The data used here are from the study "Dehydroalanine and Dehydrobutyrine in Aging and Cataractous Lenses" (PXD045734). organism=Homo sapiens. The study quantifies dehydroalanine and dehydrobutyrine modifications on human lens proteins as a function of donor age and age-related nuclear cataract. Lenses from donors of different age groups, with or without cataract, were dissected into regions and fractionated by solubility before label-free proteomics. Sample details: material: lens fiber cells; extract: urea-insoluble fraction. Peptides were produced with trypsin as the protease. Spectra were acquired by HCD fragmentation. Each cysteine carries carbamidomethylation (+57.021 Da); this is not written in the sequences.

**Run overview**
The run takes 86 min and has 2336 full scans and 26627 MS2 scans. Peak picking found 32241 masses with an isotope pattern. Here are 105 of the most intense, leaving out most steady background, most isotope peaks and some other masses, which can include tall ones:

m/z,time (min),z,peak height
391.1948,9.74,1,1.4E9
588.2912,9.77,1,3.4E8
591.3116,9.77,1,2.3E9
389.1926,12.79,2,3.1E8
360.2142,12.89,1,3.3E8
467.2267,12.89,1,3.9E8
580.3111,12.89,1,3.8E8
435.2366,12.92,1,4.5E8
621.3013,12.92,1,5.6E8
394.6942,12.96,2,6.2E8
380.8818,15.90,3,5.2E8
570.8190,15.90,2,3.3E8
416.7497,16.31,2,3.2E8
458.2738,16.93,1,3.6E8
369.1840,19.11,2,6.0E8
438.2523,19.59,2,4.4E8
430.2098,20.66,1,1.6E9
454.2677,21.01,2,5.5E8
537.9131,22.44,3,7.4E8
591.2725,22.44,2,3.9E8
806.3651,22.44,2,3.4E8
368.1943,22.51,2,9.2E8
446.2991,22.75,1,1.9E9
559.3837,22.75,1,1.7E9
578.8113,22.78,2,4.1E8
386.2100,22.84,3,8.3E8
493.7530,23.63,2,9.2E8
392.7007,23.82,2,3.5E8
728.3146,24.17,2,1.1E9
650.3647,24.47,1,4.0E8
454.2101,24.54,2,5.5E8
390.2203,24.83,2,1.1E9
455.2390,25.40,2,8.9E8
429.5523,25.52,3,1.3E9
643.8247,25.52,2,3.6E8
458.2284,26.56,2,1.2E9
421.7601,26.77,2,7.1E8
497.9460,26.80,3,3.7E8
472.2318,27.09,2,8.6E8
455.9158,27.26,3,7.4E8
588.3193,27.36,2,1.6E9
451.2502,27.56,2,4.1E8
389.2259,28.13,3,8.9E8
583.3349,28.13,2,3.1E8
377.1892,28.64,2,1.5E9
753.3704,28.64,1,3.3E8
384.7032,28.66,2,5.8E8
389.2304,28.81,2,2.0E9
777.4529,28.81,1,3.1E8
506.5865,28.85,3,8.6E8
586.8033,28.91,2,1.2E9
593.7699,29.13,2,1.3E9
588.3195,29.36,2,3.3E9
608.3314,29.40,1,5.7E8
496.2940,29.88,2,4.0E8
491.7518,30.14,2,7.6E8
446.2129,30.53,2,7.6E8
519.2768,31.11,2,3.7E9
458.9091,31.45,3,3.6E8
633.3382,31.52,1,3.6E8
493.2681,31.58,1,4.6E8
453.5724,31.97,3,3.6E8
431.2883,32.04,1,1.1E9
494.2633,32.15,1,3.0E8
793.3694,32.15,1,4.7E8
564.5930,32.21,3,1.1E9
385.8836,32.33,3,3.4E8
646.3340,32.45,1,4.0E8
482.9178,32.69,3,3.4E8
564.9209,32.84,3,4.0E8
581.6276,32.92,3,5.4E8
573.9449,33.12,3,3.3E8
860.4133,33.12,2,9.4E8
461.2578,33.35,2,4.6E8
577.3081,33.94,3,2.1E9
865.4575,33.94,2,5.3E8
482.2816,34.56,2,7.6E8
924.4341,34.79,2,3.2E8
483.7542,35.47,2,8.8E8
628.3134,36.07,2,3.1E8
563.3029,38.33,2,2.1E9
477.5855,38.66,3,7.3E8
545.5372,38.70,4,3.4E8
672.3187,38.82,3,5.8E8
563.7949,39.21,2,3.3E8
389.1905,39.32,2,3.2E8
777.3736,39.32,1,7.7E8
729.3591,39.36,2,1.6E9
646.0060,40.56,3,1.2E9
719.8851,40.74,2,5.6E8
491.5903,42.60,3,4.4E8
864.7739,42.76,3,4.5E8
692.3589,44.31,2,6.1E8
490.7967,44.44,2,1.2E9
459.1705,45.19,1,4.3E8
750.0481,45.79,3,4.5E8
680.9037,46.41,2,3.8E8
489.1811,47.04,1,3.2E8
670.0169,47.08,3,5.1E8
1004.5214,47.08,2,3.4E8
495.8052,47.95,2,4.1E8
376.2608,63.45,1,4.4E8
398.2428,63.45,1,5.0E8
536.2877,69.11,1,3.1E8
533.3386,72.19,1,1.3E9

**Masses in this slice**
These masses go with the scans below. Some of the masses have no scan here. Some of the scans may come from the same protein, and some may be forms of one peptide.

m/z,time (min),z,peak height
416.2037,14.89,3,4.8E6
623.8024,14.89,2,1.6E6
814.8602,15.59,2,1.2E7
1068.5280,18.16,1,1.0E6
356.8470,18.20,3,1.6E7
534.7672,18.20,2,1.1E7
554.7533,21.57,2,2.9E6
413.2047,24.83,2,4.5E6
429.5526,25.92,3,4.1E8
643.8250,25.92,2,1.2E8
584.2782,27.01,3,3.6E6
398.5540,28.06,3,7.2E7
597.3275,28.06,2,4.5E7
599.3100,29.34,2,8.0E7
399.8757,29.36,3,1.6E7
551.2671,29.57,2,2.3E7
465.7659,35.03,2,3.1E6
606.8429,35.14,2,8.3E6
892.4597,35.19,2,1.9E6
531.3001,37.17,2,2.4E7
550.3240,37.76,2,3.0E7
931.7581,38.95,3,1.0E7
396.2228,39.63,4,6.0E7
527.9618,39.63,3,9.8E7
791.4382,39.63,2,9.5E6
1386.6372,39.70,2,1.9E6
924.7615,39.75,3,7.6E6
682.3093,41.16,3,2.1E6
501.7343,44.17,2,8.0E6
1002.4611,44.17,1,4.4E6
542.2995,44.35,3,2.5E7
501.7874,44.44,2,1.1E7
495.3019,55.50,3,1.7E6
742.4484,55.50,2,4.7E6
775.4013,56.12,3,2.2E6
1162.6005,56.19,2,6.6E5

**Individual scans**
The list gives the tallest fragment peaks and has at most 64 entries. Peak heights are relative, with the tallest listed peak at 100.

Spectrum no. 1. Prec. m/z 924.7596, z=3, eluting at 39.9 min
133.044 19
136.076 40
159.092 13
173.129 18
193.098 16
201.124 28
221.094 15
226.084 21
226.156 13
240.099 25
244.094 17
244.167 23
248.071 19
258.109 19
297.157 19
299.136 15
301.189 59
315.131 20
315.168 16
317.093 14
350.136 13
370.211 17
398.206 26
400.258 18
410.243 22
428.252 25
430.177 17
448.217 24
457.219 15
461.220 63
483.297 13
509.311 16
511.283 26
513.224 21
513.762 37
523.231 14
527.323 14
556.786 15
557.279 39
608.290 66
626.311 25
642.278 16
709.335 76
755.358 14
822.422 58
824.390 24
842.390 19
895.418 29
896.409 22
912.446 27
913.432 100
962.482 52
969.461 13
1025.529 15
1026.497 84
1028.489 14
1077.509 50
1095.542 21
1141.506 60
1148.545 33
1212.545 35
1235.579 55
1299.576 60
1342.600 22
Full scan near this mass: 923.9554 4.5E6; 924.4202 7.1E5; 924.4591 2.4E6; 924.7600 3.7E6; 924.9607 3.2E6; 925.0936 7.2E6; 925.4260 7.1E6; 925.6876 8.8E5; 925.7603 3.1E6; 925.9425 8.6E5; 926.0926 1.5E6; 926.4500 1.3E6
Fragment assignments:
244.167  y2
301.189  y3
461.220  y4
608.290  y5
709.335  y6
822.422  y7
969.461  y8
1141.506  y10
1212.545  y11
1299.576  y12
511.283  b5
626.311  b6
755.358  b7
842.390  b8
913.432  b9
226.156  y2-H2O
962.482  y9-CH4SO
1077.509  y10-CH4SO
1148.545  y11-CH4SO
1235.579  y12-CH4SO
824.390  b8-H2O
895.418  b9-H2O
896.409  b9-NH3
1095.542  b11-H2O
1342.600  b13-H2O
483.297  a5
173.129  int(LS-CO)
201.124  int(LS)
244.094  int(ADG)
248.071  int(SC)
299.136  int(PSN)
398.206  int(PSNV)
642.278  int(PSNVDQ(+0.98))
133.044  imm C(cam)
Suggested sequence: LPSNVDQ(+0.98)SALSCSLSADGM(+15.99)LTFCGPK [0.90]; LPSN(+0.98)VDQSALSCSLSADGM(+15.99)LTFCGPK [0.05]
The peaks do not settle the modification site.
From: Alpha-crystallin A chain (CRYAA, P02489)

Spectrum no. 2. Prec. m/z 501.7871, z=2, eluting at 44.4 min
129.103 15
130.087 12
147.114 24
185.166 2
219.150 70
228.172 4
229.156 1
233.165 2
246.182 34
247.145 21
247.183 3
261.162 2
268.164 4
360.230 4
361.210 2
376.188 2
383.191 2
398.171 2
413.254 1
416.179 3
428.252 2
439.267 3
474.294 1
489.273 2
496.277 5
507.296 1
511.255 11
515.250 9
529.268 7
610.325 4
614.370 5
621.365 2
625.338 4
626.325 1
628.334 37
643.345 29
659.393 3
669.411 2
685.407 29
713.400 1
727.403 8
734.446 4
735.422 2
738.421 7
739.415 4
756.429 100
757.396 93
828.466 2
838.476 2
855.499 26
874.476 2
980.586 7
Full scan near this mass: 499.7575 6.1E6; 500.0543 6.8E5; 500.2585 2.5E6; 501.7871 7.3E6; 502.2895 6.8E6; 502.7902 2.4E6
Fragment assignments:
147.114  y1
246.182  y2
383.191  y3
496.277  y4
643.345  y5
756.429  y6
855.499  y7
428.252  y7++
247.145  b2
360.230  b3
507.296  b4
757.396  b6
129.103  y1-H2O
130.087  y1-NH3
228.172  y2-H2O
229.156  y2-NH3
625.338  y5-H2O
738.421  y6-H2O
838.476  y7-NH3
219.150  a2
233.165  int(IF-CO)
261.162  int(IF)
398.171  int(FLD(+21.98))
511.255  int(IFLD(+21.98))
Suggested sequence: FVIFLDVK and a sodium ion in place of a proton (+21.982 Da), position not fixed by the fragments [0.90]
From: Alpha-crystallin A chain (CRYAA, P02489)

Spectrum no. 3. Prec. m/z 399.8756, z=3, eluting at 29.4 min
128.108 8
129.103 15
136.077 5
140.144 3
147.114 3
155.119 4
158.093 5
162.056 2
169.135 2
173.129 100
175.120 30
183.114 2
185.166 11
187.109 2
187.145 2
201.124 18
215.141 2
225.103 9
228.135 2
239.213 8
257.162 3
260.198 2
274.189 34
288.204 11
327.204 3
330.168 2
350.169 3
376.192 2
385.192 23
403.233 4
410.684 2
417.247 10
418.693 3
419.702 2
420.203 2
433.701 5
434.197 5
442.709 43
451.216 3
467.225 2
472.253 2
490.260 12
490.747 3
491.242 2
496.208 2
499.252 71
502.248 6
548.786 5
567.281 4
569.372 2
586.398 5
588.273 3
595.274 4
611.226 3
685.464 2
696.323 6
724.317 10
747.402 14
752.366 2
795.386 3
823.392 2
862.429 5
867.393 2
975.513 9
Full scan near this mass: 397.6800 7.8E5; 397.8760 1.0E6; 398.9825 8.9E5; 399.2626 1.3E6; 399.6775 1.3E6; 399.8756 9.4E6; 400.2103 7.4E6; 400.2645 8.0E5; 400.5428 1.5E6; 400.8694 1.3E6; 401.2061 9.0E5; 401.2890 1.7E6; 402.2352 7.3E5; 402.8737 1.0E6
Fragment assignments:
175.120  y1
274.189  y2
403.233  y3
490.260  y4
747.402  y7
442.709  y8++
499.252  y9++
548.786  y10++
201.124  b2
451.216  b4
595.274  b6
795.386  b8
158.093  y1-NH3
257.162  y2-NH3
472.253  y4-H2O
867.393  y8-NH3
433.701  y8-H2O++
434.197  y8-NH3++
183.114  b2-H2O
173.129  a2
567.281  a6
330.168  int(ISE)
350.169  int(VLD(+21.98))
Suggested sequence: TVLDSGISEVR with a sodium ion in place of a proton (+21.982 Da); the site is not settled [0.90]
From: Alpha-crystallin A chain (CRYAA, P02489)

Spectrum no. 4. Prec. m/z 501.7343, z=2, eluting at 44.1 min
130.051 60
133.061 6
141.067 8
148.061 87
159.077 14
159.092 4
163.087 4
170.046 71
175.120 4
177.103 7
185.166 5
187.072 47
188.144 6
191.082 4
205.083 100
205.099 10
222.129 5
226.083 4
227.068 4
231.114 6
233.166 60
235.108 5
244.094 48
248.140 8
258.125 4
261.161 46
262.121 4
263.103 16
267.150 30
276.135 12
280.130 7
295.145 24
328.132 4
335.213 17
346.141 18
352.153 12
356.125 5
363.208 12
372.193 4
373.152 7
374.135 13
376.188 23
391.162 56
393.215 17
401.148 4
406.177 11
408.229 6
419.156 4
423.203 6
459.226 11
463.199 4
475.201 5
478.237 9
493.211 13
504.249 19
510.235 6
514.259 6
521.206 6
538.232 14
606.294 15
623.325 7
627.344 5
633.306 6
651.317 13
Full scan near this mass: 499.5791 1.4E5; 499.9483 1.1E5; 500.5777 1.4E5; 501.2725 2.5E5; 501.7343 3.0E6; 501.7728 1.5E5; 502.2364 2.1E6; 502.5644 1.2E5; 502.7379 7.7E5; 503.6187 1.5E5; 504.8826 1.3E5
Fragment assignments:
148.061  y1
205.083  y2
352.153  y3
261.161  b2
376.188  b3
504.249  b4
651.317  b5
130.051  y1-H2O
187.072  y2-H2O
633.306  b5-H2O
233.166  a2
623.325  a5
177.103  int(FG-CO)
205.099  int(FG)
235.108  int(FD-CO)
244.094  int(DQ)
248.140  int(QF-CO)
263.103  int(FD)
267.150  int(FF-CO)
276.135  int(QF)
295.145  int(FF)
391.162  int(FDQ)
423.203  int(QFF)
538.232  int(FDQF)
Suggested sequence: LFDQFFGE [0.99]
From: Alpha-crystallin A chain (CRYAA, P02489) (or a close relative)

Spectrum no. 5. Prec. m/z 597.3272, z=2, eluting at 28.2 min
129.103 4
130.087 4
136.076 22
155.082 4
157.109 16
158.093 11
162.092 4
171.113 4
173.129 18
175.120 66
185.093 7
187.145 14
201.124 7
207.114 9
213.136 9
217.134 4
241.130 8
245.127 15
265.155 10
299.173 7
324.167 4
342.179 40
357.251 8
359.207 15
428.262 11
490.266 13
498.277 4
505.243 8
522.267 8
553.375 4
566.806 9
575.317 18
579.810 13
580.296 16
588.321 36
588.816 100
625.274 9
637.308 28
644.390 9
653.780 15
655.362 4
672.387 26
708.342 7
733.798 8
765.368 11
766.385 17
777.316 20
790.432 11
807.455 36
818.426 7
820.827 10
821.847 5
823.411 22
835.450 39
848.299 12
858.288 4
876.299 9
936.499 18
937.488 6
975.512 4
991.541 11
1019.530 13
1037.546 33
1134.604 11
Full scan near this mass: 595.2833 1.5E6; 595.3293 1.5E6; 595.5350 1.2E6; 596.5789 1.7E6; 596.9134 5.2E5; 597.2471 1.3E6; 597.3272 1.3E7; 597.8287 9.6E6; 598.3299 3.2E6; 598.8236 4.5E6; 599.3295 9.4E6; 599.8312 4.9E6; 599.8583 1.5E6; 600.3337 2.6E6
Fragment assignments:
175.120  y1
359.207  y3
522.267  y4
766.385  y6
823.411  y7
936.499  y8
1037.546  y9
428.262  b4
672.387  b6
835.450  b7
1019.530  b9
157.109  y1-H2O
158.093  y1-NH3
245.127  y2-NH3
342.179  y3-NH3
505.243  y4-NH3
241.130  b2-NH3
655.362  b6-NH3
818.426  b7-NH3
644.390  a6
807.455  a7
991.541  a9
588.321  prec-H2O++
588.816  prec-NH3++
155.082  int(GP)
171.113  int(LG)
185.093  int(PS)
136.076  imm Y
Suggested sequence: RTLGPFYPSR [0.99]
From: Alpha-crystallin A chain (CRYAA, P02489)

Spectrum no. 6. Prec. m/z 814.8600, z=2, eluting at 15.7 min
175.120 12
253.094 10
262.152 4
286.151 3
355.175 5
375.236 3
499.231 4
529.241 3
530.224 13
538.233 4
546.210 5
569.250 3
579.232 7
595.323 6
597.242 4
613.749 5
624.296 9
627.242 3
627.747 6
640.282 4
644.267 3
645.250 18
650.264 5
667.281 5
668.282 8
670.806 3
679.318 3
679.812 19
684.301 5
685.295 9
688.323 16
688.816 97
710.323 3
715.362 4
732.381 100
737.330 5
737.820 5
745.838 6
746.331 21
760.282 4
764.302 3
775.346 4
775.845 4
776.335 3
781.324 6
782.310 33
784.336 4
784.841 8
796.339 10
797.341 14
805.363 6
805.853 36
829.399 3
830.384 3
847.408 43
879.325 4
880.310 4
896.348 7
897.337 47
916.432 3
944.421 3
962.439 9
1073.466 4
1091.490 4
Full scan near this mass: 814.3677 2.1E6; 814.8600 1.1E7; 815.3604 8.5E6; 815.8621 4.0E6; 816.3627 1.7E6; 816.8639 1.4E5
Fragment assignments:
175.120  y1
262.152  y2
375.236  y3
595.323  y5
732.381  y6
847.408  y7
962.439  y8
1091.490  y9
624.296  y10++
688.816  y11++
746.331  y12++
253.094  b2
538.233  b4
667.281  b5
782.310  b6
897.337  b7
546.210  b9++
627.747  b10++
715.362  y6-NH3
829.399  y7-H2O
830.384  y7-NH3
944.421  y8-H2O
1073.466  y9-H2O
679.812  y11-H2O++
737.330  y12-H2O++
737.820  y12-NH3++
764.302  b6-H2O
879.325  b7-H2O
880.310  b7-NH3
805.853  prec-H2O++
286.151  int(ER)
530.224  int(N(+0.98)ERQ(+0.98))
Suggested sequence: HN(+0.98)ERQ(+0.98)DDHGYISR [0.99]
From: Alpha-crystallin A chain (CRYAA, P02489)

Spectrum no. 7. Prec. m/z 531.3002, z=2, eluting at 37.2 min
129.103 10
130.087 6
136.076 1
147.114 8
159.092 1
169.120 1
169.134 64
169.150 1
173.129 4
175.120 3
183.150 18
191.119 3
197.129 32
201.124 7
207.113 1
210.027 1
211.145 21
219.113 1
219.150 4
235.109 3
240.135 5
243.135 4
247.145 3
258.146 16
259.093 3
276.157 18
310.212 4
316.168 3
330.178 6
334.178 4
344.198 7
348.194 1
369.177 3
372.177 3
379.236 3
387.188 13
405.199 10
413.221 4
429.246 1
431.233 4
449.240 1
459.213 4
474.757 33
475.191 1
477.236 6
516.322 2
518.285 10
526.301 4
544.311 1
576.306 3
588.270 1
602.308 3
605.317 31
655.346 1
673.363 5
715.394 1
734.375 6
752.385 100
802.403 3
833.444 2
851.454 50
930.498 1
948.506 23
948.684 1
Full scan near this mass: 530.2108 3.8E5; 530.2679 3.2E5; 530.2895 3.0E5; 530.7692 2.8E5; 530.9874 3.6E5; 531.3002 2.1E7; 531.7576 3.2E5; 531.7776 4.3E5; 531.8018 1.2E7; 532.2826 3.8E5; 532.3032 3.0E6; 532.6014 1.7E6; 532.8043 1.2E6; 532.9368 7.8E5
Fragment assignments:
147.114  y1
276.157  y2
405.199  y3
518.285  y4
605.317  y5
752.385  y6
851.454  y7
948.506  y8
474.757  y8++
211.145  b2
310.212  b3
544.311  b5
129.103  y1-H2O
130.087  y1-NH3
258.146  y2-H2O
387.188  y3-H2O
734.375  y6-H2O
833.444  y7-H2O
930.498  y8-H2O
526.301  b5-H2O
183.150  a2
516.322  a5
169.134  int(PV-CO)
173.129  int(SL-CO)
197.129  int(PV)
201.124  int(SL)
207.113  int(FS-CO)
219.150  int(VF-CO)
235.109  int(FS)
243.135  int(LQ(+0.98))
247.145  int(VF)
259.093  int(Q(+0.98)E)
316.168  int(VFS-H2O)
334.178  int(VFS)
344.198  int(PVF)
348.194  int(FSL)
372.177  int(LQ(+0.98)E)
431.233  int(PVFS)
459.213  int(SLQ(+0.98)E)
477.236  int(FSLQ(+0.98))
673.363  int(PVFSLQ(+0.98))
Suggested sequence: LPVFSLQ(+0.98)EK [0.99]
From: Lactase-like protein (LCTL, Q6UWM7)

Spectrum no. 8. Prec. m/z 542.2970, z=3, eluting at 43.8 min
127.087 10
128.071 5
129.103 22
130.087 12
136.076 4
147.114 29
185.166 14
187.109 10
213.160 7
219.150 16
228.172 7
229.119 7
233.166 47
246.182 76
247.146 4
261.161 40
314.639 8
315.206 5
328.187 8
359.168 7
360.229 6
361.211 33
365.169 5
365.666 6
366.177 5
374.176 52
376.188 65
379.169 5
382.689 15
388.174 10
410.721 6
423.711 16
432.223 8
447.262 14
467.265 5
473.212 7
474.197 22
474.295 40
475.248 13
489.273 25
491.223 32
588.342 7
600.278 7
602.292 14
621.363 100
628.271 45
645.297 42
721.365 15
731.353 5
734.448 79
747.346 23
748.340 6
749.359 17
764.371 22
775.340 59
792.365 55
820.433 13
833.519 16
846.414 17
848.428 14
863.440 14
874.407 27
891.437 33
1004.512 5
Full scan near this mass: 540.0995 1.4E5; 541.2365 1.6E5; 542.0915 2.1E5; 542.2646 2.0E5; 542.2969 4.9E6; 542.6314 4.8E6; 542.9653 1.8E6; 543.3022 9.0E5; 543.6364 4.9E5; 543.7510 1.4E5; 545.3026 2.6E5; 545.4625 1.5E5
Fragment assignments:
147.114  y1
246.182  y2
361.211  y3
474.295  y4
621.363  y5
734.448  y6
833.519  y7
359.168  b3
474.197  b4
645.297  b5
792.365  b6
891.437  b7
1004.512  b8
129.103  y1-H2O
130.087  y1-NH3
228.172  y2-H2O
628.271  b5-NH3
314.639  b5-NH3++
775.340  b6-NH3
388.174  b6-NH3++
874.407  b7-NH3
764.371  a6
863.440  a7
185.166  int(VI-CO)
213.160  int(VI)
219.150  int(FV-CO)
229.119  int(LD)
233.166  int(IF-CO)
247.146  int(FV)
261.161  int(IF)
328.187  int(LDV)
360.229  int(FVI)
376.188  int(FLD)
489.273  int(IFLD)
Suggested sequence: SDRDK(+43.01)FVIFLDVK [0.90]
From: Alpha-crystallin A chain (CRYAA, P02489)

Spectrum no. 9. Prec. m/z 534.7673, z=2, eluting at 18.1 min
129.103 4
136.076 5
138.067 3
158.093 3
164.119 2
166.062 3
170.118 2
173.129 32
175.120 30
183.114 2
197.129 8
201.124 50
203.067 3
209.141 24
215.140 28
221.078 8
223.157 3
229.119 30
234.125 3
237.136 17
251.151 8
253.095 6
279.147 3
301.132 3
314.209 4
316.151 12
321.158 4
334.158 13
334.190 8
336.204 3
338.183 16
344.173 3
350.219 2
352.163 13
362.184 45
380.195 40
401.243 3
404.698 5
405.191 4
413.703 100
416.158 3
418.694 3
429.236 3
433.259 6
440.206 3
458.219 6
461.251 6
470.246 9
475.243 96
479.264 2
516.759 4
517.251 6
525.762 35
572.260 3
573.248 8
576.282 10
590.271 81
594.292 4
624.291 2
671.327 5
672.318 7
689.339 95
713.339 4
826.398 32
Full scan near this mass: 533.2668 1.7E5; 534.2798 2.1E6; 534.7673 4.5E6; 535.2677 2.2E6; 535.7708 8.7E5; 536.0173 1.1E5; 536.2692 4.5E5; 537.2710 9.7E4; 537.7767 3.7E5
Fragment assignments:
175.120  y1
338.183  y2
475.243  y3
590.271  y4
689.339  y5
826.398  y6
413.703  y6++
470.246  y7++
380.195  b3
479.264  b4
594.292  b5
158.093  y1-NH3
321.158  y2-NH3
458.219  y3-NH3
572.260  y4-H2O
573.248  y4-NH3
672.318  y5-NH3
405.191  y6-NH3++
362.184  b3-H2O
461.251  b4-H2O
576.282  b5-H2O
713.339  b6-H2O
215.140  a2
525.762  prec-H2O++
209.141  int(HV-CO)
223.157  int(LH-CO)
237.136  int(HV)
251.151  int(LH)
253.095  int(N(+0.98)H)
301.132  int(HY)
350.219  int(LHV)
352.163  int(HVN(+0.98))
416.158  int(N(+0.98)HY)
136.076  imm Y
Suggested sequence: ELHVN(+0.98)HYR [0.99]
From: Lactase-like protein (LCTL, Q6UWM7)

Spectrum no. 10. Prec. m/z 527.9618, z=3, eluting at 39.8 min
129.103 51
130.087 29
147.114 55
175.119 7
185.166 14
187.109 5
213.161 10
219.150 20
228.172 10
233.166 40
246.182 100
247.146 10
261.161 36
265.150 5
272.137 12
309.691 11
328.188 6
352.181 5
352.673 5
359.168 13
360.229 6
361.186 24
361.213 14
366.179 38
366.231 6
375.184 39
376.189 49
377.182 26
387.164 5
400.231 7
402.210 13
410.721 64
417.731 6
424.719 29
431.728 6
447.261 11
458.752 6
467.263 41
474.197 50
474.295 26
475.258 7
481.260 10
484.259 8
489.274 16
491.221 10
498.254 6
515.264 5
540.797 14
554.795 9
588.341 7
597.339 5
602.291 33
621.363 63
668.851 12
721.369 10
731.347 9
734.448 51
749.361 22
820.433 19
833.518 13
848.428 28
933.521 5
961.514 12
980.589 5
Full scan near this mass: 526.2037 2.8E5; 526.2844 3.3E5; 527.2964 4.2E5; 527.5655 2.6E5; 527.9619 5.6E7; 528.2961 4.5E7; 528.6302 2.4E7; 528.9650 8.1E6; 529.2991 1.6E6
Against scan 8, the neutral mass is about 43.01 Da lighter. Shared peaks include scan 8's b4, y1, y2, y3, y4, y5, y6 and y7. Moved by the same mass: scan 8's b5 to 602.291, b6 to 749.361, b7 to 848.428, b8 to 961.514.
Fragment assignments:
147.114  y1
246.182  y2
361.213  y3
474.295  y4
621.363  y5
734.448  y6
833.518  y7
980.589  y8
359.168  b3
474.197  b4
602.291  b5
749.361  b6
375.184  b6++
848.428  b7
424.719  b7++
961.514  b8
481.260  b8++
554.795  b9++
668.851  b11++
129.103  y1-H2O
130.087  y1-NH3
228.172  y2-H2O
731.347  b6-H2O
366.179  b6-H2O++
721.369  a6
820.433  a7
933.521  a8
185.166  int(VI-CO)
213.161  int(VI)
219.150  int(FV-CO)
233.166  int(IF-CO)
247.146  int(FV)
261.161  int(IF)
272.137  int(DR)
328.188  int(LDV)
360.229  int(FVI)
376.189  int(FLD)
387.164  int(DRD)
400.231  int(RDK)
475.258  int(FLDV)
489.274  int(IFLD)
Suggested sequence: SDRDKFVIFLDVK [0.99]
From: Alpha-crystallin A chain (CRYAA, P02489)

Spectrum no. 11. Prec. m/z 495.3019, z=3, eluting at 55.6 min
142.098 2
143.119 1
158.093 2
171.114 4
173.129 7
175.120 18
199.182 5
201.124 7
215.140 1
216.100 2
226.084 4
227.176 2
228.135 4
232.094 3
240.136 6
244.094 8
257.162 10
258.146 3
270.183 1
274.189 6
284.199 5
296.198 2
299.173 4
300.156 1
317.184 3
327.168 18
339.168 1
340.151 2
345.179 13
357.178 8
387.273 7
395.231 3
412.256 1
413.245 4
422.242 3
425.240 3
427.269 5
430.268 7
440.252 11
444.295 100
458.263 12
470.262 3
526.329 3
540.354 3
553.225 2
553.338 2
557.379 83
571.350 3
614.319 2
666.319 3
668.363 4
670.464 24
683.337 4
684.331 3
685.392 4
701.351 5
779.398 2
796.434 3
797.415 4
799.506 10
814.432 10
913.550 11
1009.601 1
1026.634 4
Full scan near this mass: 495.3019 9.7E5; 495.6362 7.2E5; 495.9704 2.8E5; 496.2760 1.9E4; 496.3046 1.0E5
Fragment assignments:
175.120  y1
274.189  y2
387.273  y3
444.295  y4
557.379  y5
670.464  y6
799.506  y7
913.550  y8
1026.634  y9
201.124  b2
258.146  b3
345.179  b4
458.263  b5
571.350  b6
685.392  b7
814.432  b8
158.093  y1-NH3
257.162  y2-NH3
427.269  y4-NH3
540.354  y5-NH3
1009.601  y9-NH3
240.136  b3-H2O
327.168  b4-H2O
440.252  b5-H2O
553.338  b6-H2O
668.363  b7-NH3
797.415  b8-NH3
173.129  a2
317.184  a4
430.268  a5
143.119  int(IG-CO)
171.114  int(IG)
199.182  int(IL-CO)
216.100  int(NE-CO)
226.084  int(NE-H2O)
227.176  int(IL)
228.135  int(LN)
232.094  int(SGS)
244.094  int(NE)
270.183  int(GLV)
284.199  int(LIG)
339.168  int(LNE-H2O)
357.178  int(LNE)
413.245  int(ELIG)
470.262  int(ILNE)
Suggested sequence: ISGSILNELIGLVR [0.99]
From: Cullin-associated NEDD8-dissociated protein 1 (CAND1, Q86VP6)

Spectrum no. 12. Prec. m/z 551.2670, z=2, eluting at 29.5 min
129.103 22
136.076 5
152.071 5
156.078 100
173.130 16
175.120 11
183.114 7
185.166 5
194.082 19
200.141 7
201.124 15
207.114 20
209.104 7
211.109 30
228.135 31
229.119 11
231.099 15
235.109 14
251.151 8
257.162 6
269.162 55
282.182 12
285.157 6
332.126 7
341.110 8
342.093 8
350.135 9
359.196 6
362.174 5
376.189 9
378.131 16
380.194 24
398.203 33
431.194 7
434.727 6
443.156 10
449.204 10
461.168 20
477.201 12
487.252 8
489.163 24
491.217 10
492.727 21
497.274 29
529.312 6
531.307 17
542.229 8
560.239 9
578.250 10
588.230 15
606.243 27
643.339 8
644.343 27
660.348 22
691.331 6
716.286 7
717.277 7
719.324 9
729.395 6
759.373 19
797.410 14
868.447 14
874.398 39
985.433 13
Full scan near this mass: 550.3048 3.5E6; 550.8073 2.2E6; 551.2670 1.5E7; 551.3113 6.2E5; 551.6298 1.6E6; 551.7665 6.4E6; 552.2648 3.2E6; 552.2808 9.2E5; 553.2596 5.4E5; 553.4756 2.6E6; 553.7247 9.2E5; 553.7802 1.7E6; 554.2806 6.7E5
Fragment assignments:
156.078  y1
269.162  y2
398.203  y3
497.274  y4
644.343  y5
759.373  y6
874.398  y7
228.135  b2
251.151  y2-H2O
380.194  y3-H2O
985.433  y8-NH3
492.727  y8-H2O++
211.109  b2-NH3
588.230  b5-NH3
200.141  a2
201.124  int(VE-CO)
229.119  int(VE)
362.174  int(DFV)
376.189  int(FVE)
378.131  int(DDF)
477.201  int(DDFV)
491.217  int(DFVE)
Suggested sequence: VQDDFVEIH [0.99]
From: Alpha-crystallin A chain (CRYAA, P02489)

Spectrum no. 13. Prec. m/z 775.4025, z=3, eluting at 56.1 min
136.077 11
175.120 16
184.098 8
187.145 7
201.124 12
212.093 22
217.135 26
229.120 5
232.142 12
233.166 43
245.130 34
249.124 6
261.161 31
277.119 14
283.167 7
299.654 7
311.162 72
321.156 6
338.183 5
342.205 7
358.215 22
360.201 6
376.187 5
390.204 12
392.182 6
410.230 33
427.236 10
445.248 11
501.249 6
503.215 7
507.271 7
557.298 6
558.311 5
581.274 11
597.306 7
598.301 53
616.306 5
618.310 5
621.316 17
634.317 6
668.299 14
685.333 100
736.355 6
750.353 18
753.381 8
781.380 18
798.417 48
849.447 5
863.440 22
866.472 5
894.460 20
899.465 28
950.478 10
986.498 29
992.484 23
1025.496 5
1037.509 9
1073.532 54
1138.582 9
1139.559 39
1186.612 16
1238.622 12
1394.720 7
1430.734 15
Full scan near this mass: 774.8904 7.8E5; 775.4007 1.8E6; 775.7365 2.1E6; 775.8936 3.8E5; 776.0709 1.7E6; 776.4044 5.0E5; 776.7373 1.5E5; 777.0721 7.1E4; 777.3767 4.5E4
Fragment assignments:
175.120  y1
338.183  y2
501.249  y3
598.301  y4
299.654  y4++
685.333  y5
798.417  y6
899.465  y7
986.498  y8
1073.532  y9
1186.612  y10
1430.734  y12
261.161  b2
390.204  b3
668.299  b5
781.380  b6
894.460  b7
1138.582  b9
321.156  y2-NH3
581.274  y4-NH3
233.166  a2
753.381  a6
866.472  a7
201.124  int(LS)
217.135  int(PF-CO)
229.120  int(DL)
245.130  int(PF)
249.124  int(FE-CO)
277.119  int(FE)
342.205  int(DLL)
358.215  int(LPF)
392.182  int(YDL)
445.248  int(PFLS)
136.077  imm Y
Suggested sequence: LFEYDLLPFLSSTISPYYR [0.99]
From: Alpha-crystallin A chain (CRYAA, P02489)

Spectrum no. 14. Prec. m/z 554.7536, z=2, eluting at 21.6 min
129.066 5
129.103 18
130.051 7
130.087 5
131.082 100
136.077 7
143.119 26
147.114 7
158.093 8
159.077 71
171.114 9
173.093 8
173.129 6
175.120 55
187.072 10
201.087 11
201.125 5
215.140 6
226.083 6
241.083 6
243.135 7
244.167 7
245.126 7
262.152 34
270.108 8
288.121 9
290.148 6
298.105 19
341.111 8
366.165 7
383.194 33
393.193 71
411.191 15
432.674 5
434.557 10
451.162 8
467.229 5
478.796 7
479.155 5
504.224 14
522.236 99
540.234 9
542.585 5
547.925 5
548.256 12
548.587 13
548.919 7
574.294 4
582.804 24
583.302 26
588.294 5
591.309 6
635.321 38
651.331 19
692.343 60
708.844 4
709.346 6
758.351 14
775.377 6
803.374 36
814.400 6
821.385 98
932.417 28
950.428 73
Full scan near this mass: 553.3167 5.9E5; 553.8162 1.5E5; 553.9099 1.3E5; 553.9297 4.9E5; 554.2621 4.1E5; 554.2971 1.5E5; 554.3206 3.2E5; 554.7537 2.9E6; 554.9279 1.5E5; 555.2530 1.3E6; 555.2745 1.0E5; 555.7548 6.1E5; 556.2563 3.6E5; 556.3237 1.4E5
Fragment assignments:
175.120  y1
262.152  y2
393.193  y3
522.236  y4
635.321  y5
692.343  y6
821.385  y7
950.428  y8
159.077  b2
288.121  b3
158.093  y1-NH3
245.126  y2-NH3
504.224  y4-H2O
803.374  y7-H2O
932.417  y8-H2O
270.108  b3-H2O
131.082  a2
143.119  int(GL-CO)
171.114  int(GL)
173.093  int(AE-CO)
187.072  int(Q(+0.98)G)
201.087  int(AE)
215.140  int(LE-CO)
243.135  int(LE)
Suggested sequence: SAEQ(+0.98)GLEMSR [0.99]
From: Lactase-like protein (LCTL, Q6UWM7)

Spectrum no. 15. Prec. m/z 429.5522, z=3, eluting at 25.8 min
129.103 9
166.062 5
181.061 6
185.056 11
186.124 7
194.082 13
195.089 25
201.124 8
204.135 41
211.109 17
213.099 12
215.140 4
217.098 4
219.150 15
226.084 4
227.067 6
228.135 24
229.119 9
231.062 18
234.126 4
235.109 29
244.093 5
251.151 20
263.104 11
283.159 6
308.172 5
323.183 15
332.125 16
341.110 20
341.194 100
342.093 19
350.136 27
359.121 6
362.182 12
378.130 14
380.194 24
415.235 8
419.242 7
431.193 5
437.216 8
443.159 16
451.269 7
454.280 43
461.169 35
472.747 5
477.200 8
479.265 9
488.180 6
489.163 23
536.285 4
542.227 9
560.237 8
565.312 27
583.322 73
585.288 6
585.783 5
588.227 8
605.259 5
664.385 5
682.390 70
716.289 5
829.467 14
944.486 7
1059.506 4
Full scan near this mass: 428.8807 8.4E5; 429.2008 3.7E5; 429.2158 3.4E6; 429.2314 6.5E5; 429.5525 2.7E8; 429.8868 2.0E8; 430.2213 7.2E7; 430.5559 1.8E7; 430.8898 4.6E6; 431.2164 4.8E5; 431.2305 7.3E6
Against scan 12, the neutral mass is about 185.12 Da heavier. The peaks in common include scan 12's b2. Moved by the same mass: scan 12's y1 to 341.194 (y3 here), y2 to 454.280 (y4 here), y3 to 583.322 (y5 here), y4 to 682.390 (y6 here), y5 to 829.467 (y7 here).
Fragment assignments:
204.135  y2
341.194  y3
454.280  y4
583.322  y5
682.390  y6
829.467  y7
415.235  y7++
944.486  y8
472.747  y8++
1059.506  y9
228.135  b2
605.259  b5
129.103  y1-H2O
186.124  y2-H2O
323.183  y3-H2O
565.312  y5-H2O
283.159  y5-H2O++
664.385  y6-H2O
585.288  y10-H2O++
585.783  y10-NH3++
211.109  b2-NH3
588.227  b5-NH3
195.089  int(HG)
201.124  int(VE-CO)
229.119  int(VE)
231.062  int(DD)
235.109  int(DF-CO)
244.093  int(QD)
251.151  int(IH)
263.104  int(DF)
308.172  int(IHG)
359.121  int(QDD)
362.182  int(EIH-H2O)
378.130  int(DDF)
380.194  int(EIH)
437.216  int(EIHG)
477.200  int(DDFV)
479.265  int(VEIH)
Suggested sequence: VQDDFVEIHGK [0.99]
From: Alpha-crystallin A chain (CRYAA, P02489)

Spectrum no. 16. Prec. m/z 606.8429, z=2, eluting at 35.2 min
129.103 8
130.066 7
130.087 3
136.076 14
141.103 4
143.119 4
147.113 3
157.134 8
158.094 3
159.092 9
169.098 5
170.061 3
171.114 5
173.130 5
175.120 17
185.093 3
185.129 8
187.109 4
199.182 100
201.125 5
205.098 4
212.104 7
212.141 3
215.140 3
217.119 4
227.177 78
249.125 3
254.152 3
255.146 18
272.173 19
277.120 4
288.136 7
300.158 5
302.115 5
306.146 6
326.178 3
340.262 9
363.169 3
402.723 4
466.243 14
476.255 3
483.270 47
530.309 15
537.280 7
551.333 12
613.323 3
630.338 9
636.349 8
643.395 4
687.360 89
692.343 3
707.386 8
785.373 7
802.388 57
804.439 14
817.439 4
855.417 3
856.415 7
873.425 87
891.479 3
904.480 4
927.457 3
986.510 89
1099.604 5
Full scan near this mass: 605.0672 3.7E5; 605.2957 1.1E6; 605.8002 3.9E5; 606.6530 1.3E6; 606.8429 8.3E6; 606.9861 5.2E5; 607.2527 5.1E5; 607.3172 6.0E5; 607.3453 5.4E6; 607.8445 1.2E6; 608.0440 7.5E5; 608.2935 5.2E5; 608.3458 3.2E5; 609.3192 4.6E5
Fragment assignments:
175.120  y1
272.173  y2
483.270  y4
630.338  y5
687.360  y6
802.388  y7
873.425  y8
986.510  y9
1099.604  y10
227.177  b2
340.262  b3
158.094  y1-NH3
255.146  y2-NH3
466.243  y4-NH3
199.182  a2
157.134  int(IA-CO)
185.129  int(IA)
205.098  int(GF)
212.104  int(PN)
300.158  int(IAN(+0.98))
Suggested sequence: IIIAN(+0.98)GFPNPR [0.99]
From: Lactase-like protein (LCTL, Q6UWM7)

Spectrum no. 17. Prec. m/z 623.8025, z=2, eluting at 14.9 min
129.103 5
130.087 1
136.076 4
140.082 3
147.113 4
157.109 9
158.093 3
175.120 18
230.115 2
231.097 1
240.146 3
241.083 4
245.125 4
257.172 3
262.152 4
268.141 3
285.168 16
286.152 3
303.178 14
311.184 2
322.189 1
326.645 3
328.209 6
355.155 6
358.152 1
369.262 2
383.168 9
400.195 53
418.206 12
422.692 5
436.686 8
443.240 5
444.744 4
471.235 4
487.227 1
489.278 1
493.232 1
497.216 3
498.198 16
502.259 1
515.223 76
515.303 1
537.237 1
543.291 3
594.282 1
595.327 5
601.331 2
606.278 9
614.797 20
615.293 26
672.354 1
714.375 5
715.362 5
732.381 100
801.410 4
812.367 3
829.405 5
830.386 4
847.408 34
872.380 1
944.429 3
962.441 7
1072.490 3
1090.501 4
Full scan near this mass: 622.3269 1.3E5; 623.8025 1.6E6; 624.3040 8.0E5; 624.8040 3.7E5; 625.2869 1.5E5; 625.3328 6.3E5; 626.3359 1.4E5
Against scan 6, the neutral mass is about 382.12 Da lighter. Shared peaks include that scan's y1, y2, y5, y6, y7 and y8. Moved by the same mass, divided by the ion's charge: that scan's b5 to 285.168 (b2 here), b6 to 400.195 (b3 here), b7 to 515.223 (b4 here), b9++ to 355.155 (b6++ here), b10++ to 436.686 (b7++ here).
Fragment assignments:
175.120  y1
262.152  y2
595.327  y5
732.381  y6
847.408  y7
962.441  y8
1090.501  y9
285.168  b2
400.195  b3
515.223  b4
326.645  b5++
355.155  b6++
436.686  b7++
493.232  b8++
1072.490  b9
157.109  y1-H2O
158.093  y1-NH3
245.125  y2-NH3
714.375  y6-H2O
715.362  y6-NH3
829.405  y7-H2O
830.386  y7-NH3
944.429  y8-H2O
537.237  y9-NH3++
268.141  b2-NH3
383.168  b3-NH3
497.216  b4-H2O
498.198  b4-NH3
257.172  a2
487.227  a4
614.797  prec-H2O++
615.293  prec-NH3++
358.152  int(HGY)
471.235  int(HGYI)
136.076  imm Y
Suggested sequence: RQDDHGYISR [0.99]
From: Alpha-crystallin A chain (CRYAA, P02489)

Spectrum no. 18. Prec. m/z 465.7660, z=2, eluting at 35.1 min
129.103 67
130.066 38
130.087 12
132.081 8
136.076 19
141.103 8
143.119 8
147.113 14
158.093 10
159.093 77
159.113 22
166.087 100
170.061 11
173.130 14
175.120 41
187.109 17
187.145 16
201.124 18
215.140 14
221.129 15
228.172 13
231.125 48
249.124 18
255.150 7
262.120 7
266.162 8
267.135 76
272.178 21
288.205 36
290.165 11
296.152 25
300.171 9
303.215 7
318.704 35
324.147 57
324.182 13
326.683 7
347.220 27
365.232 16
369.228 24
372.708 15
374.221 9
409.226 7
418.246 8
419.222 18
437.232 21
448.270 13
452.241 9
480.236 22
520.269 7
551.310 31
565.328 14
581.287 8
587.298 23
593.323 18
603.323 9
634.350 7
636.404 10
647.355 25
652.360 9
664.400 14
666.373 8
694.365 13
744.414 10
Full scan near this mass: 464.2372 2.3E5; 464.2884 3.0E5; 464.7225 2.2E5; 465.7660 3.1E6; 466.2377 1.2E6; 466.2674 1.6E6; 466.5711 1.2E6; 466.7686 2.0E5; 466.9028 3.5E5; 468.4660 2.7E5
Fragment assignments:
166.087  y1
267.135  y2
228.172  b2
365.232  b3
551.310  b4
664.400  b5
249.124  y2-H2O
347.220  b3-H2O
374.221  b6-H2O++
636.404  a5
437.232  int(HWI)
452.241  int(KHW)
565.328  int(KHWI)
159.093  imm W
Suggested sequence: VKHWITF [0.95]
From: Lactase-like protein (LCTL, Q6UWM7)

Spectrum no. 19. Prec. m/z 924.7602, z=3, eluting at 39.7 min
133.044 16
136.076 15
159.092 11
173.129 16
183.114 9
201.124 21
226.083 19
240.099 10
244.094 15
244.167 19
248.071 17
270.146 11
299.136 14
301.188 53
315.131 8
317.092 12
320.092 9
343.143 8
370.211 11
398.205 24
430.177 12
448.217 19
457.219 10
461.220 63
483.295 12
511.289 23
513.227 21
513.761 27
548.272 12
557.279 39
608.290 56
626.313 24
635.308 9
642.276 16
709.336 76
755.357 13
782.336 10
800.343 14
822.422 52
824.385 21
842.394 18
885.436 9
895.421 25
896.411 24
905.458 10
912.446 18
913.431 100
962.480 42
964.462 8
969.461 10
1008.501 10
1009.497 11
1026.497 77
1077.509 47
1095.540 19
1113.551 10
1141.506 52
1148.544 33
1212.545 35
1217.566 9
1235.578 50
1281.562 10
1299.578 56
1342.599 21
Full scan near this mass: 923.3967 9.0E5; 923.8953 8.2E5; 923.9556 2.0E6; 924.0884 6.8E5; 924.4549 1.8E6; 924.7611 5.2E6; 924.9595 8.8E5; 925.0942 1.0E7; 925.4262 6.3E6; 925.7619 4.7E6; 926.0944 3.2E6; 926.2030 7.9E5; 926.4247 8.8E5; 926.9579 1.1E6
The same precursor as scan 1 and at about the same time. Shared peaks include that scan's y4, y5, y6, y7, y8, y10, y11 and y12.
Fragment assignments:
244.167  y2
301.188  y3
461.220  y4
608.290  y5
709.336  y6
822.422  y7
969.461  y8
1141.506  y10
1212.545  y11
1299.578  y12
1281.562  y24++
511.289  b5
626.313  b6
755.357  b7
842.394  b8
913.431  b9
1113.551  b11
905.458  y8-CH4SO
962.480  y9-CH4SO
1077.509  y10-CH4SO
1148.544  y11-CH4SO
1235.578  y12-CH4SO
824.385  b8-H2O
895.421  b9-H2O
896.411  b9-NH3
1008.501  b10-H2O
1009.497  b10-NH3
1095.540  b11-H2O
1342.599  b13-H2O
483.295  a5
885.436  a9
173.129  int(LS-CO)
183.114  int(LS-H2O)
201.124  int(LS)
244.094  int(ADG)
248.071  int(SC)
299.136  int(PSN)
320.092  int(DGM(+15.99))
398.205  int(PSNV)
642.276  int(PSNVDQ(+0.98))
133.044  imm C(cam)
Suggested sequence: LPSNVDQ(+0.98)SALSCSLSADGM(+15.99)LTFCGPK [0.95]
From: Alpha-crystallin A chain (CRYAA, P02489)

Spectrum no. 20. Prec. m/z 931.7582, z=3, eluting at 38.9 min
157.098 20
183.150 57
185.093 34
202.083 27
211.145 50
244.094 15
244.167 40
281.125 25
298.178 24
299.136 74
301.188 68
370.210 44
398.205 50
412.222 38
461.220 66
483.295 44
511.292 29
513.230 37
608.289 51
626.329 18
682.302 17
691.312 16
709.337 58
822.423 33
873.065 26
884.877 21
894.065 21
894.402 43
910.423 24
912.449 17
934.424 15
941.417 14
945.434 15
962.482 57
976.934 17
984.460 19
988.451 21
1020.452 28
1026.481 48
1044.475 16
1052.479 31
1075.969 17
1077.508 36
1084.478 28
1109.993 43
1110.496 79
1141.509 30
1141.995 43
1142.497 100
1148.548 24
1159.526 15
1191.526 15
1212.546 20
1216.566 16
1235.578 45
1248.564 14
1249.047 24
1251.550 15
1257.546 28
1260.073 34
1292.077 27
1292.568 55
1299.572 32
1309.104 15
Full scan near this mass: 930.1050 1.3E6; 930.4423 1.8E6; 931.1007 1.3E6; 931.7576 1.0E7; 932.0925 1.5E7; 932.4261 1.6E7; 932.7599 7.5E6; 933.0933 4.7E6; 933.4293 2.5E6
Fragment assignments: none
Suggested sequence: unidentified

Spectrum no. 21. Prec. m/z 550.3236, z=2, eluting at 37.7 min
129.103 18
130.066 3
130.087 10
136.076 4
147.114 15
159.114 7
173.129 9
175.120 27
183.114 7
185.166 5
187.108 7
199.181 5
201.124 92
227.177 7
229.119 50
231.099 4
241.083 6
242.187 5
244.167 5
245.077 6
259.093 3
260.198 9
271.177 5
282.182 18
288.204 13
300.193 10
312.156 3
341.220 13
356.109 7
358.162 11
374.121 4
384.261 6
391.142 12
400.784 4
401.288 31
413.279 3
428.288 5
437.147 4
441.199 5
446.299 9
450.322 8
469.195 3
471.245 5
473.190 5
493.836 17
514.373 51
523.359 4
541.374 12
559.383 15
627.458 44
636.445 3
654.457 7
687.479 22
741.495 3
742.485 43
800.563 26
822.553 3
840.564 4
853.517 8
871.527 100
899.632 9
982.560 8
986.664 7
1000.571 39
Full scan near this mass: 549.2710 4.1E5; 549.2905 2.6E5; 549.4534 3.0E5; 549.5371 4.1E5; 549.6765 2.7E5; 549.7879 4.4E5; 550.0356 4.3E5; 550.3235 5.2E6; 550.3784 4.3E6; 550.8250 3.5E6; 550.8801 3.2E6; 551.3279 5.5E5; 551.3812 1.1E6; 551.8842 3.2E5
Fragment assignments:
175.120  y1
288.204  y2
401.288  y3
514.373  y4
627.458  y5
742.485  y6
871.527  y7
1000.571  y8
229.119  b2
358.162  b3
473.190  b4
271.177  y2-NH3
384.261  y3-NH3
853.517  y7-H2O
982.560  y8-H2O
201.124  a2
199.181  int(II-CO)
227.177  int(II)
231.099  int(Q(+0.98)E-CO)
241.083  int(Q(+0.98)E-H2O)
245.077  int(ED)
259.093  int(Q(+0.98)E)
356.109  int(Q(+0.98)ED-H2O)
374.121  int(Q(+0.98)ED)
471.245  int(EDII)
Suggested sequence: VQ(+0.98)EDIILLR [0.99]
From: Lactase-like protein (LCTL, Q6UWM7)

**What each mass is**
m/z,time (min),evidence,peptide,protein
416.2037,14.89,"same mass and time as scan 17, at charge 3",RQDDHGYISR,CRYAA
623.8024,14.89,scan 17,RQDDHGYISR,CRYAA
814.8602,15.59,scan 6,HN(+0.98)ERQ(+0.98)DDHGYISR,CRYAA
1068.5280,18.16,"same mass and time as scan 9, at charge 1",ELHVN(+0.98)HYR,LCTL
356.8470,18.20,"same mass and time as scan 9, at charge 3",ELHVN(+0.98)HYR,LCTL
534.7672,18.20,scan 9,ELHVN(+0.98)HYR,LCTL
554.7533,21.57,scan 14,SAEQ(+0.98)GLEMSR,LCTL
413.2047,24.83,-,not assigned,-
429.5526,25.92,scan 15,VQDDFVEIHGK,CRYAA
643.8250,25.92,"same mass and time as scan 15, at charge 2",VQDDFVEIHGK,CRYAA
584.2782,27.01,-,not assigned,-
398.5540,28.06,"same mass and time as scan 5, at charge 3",RTLGPFYPSR,CRYAA
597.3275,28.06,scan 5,RTLGPFYPSR,CRYAA
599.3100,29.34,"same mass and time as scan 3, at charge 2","TVLDSGISEVR plus a sodium ion in place of a proton (+21.982 Da), site not determined",CRYAA
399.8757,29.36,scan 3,TVLDSGISEVR with a sodium ion in place of a proton (+21.982 Da) (unlocalised),CRYAA
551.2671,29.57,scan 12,VQDDFVEIH,CRYAA
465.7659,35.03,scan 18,VKHWITF,LCTL
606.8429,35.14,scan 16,IIIAN(+0.98)GFPNPR,LCTL
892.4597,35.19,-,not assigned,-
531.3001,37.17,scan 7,LPVFSLQ(+0.98)EK,LCTL
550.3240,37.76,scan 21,VQ(+0.98)EDIILLR,LCTL
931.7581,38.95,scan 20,not assigned,-
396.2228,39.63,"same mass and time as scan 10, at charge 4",SDRDKFVIFLDVK,CRYAA
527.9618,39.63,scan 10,SDRDKFVIFLDVK,CRYAA
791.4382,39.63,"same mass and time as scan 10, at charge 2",SDRDKFVIFLDVK,CRYAA
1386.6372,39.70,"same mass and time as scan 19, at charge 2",LPSNVDQ(+0.98)SALSCSLSADGM(+15.99)LTFCGPK,CRYAA
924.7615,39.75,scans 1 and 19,LPSNVDQ(+0.98)SALSCSLSADGM(+15.99)LTFCGPK,CRYAA
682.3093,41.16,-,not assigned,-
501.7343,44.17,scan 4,LFDQFFGE,CRYAA (or a close relative)
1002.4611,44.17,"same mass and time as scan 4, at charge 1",LFDQFFGE,CRYAA (or a close relative)
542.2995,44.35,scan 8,SDRDK(+43.01)FVIFLDVK,CRYAA
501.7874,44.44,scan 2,FVIFLDVK with a sodium ion in place of a proton (+21.982 Da); the site is not settled,CRYAA
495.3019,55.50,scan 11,ISGSILNELIGLVR,CAND1
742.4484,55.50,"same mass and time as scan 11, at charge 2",ISGSILNELIGLVR,CAND1
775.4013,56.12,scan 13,LFEYDLLPFLSSTISPYYR,CRYAA
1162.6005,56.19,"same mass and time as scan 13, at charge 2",LFEYDLLPFLSSTISPYYR,CRYAA

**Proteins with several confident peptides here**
- Scans 1, 2, 3, 4, 5, 6, 8, 10, 12, 13, 15, 17 and 19: 11 peptides of Alpha-crystallin A chain (CRYAA, P02489). These scans cover residues 12-29, 31-49, 55-78, 89-112 and 120-145 of its 173 residues. 1 of the peptides could also come from a close relative.
- Scans 7, 9, 14, 16, 18 and 21: 6 peptides of Lactase-like protein (LCTL, Q6UWM7). These scans cover residues 93-109, 193-199, 311-329 and 497-507 of its 567 residues.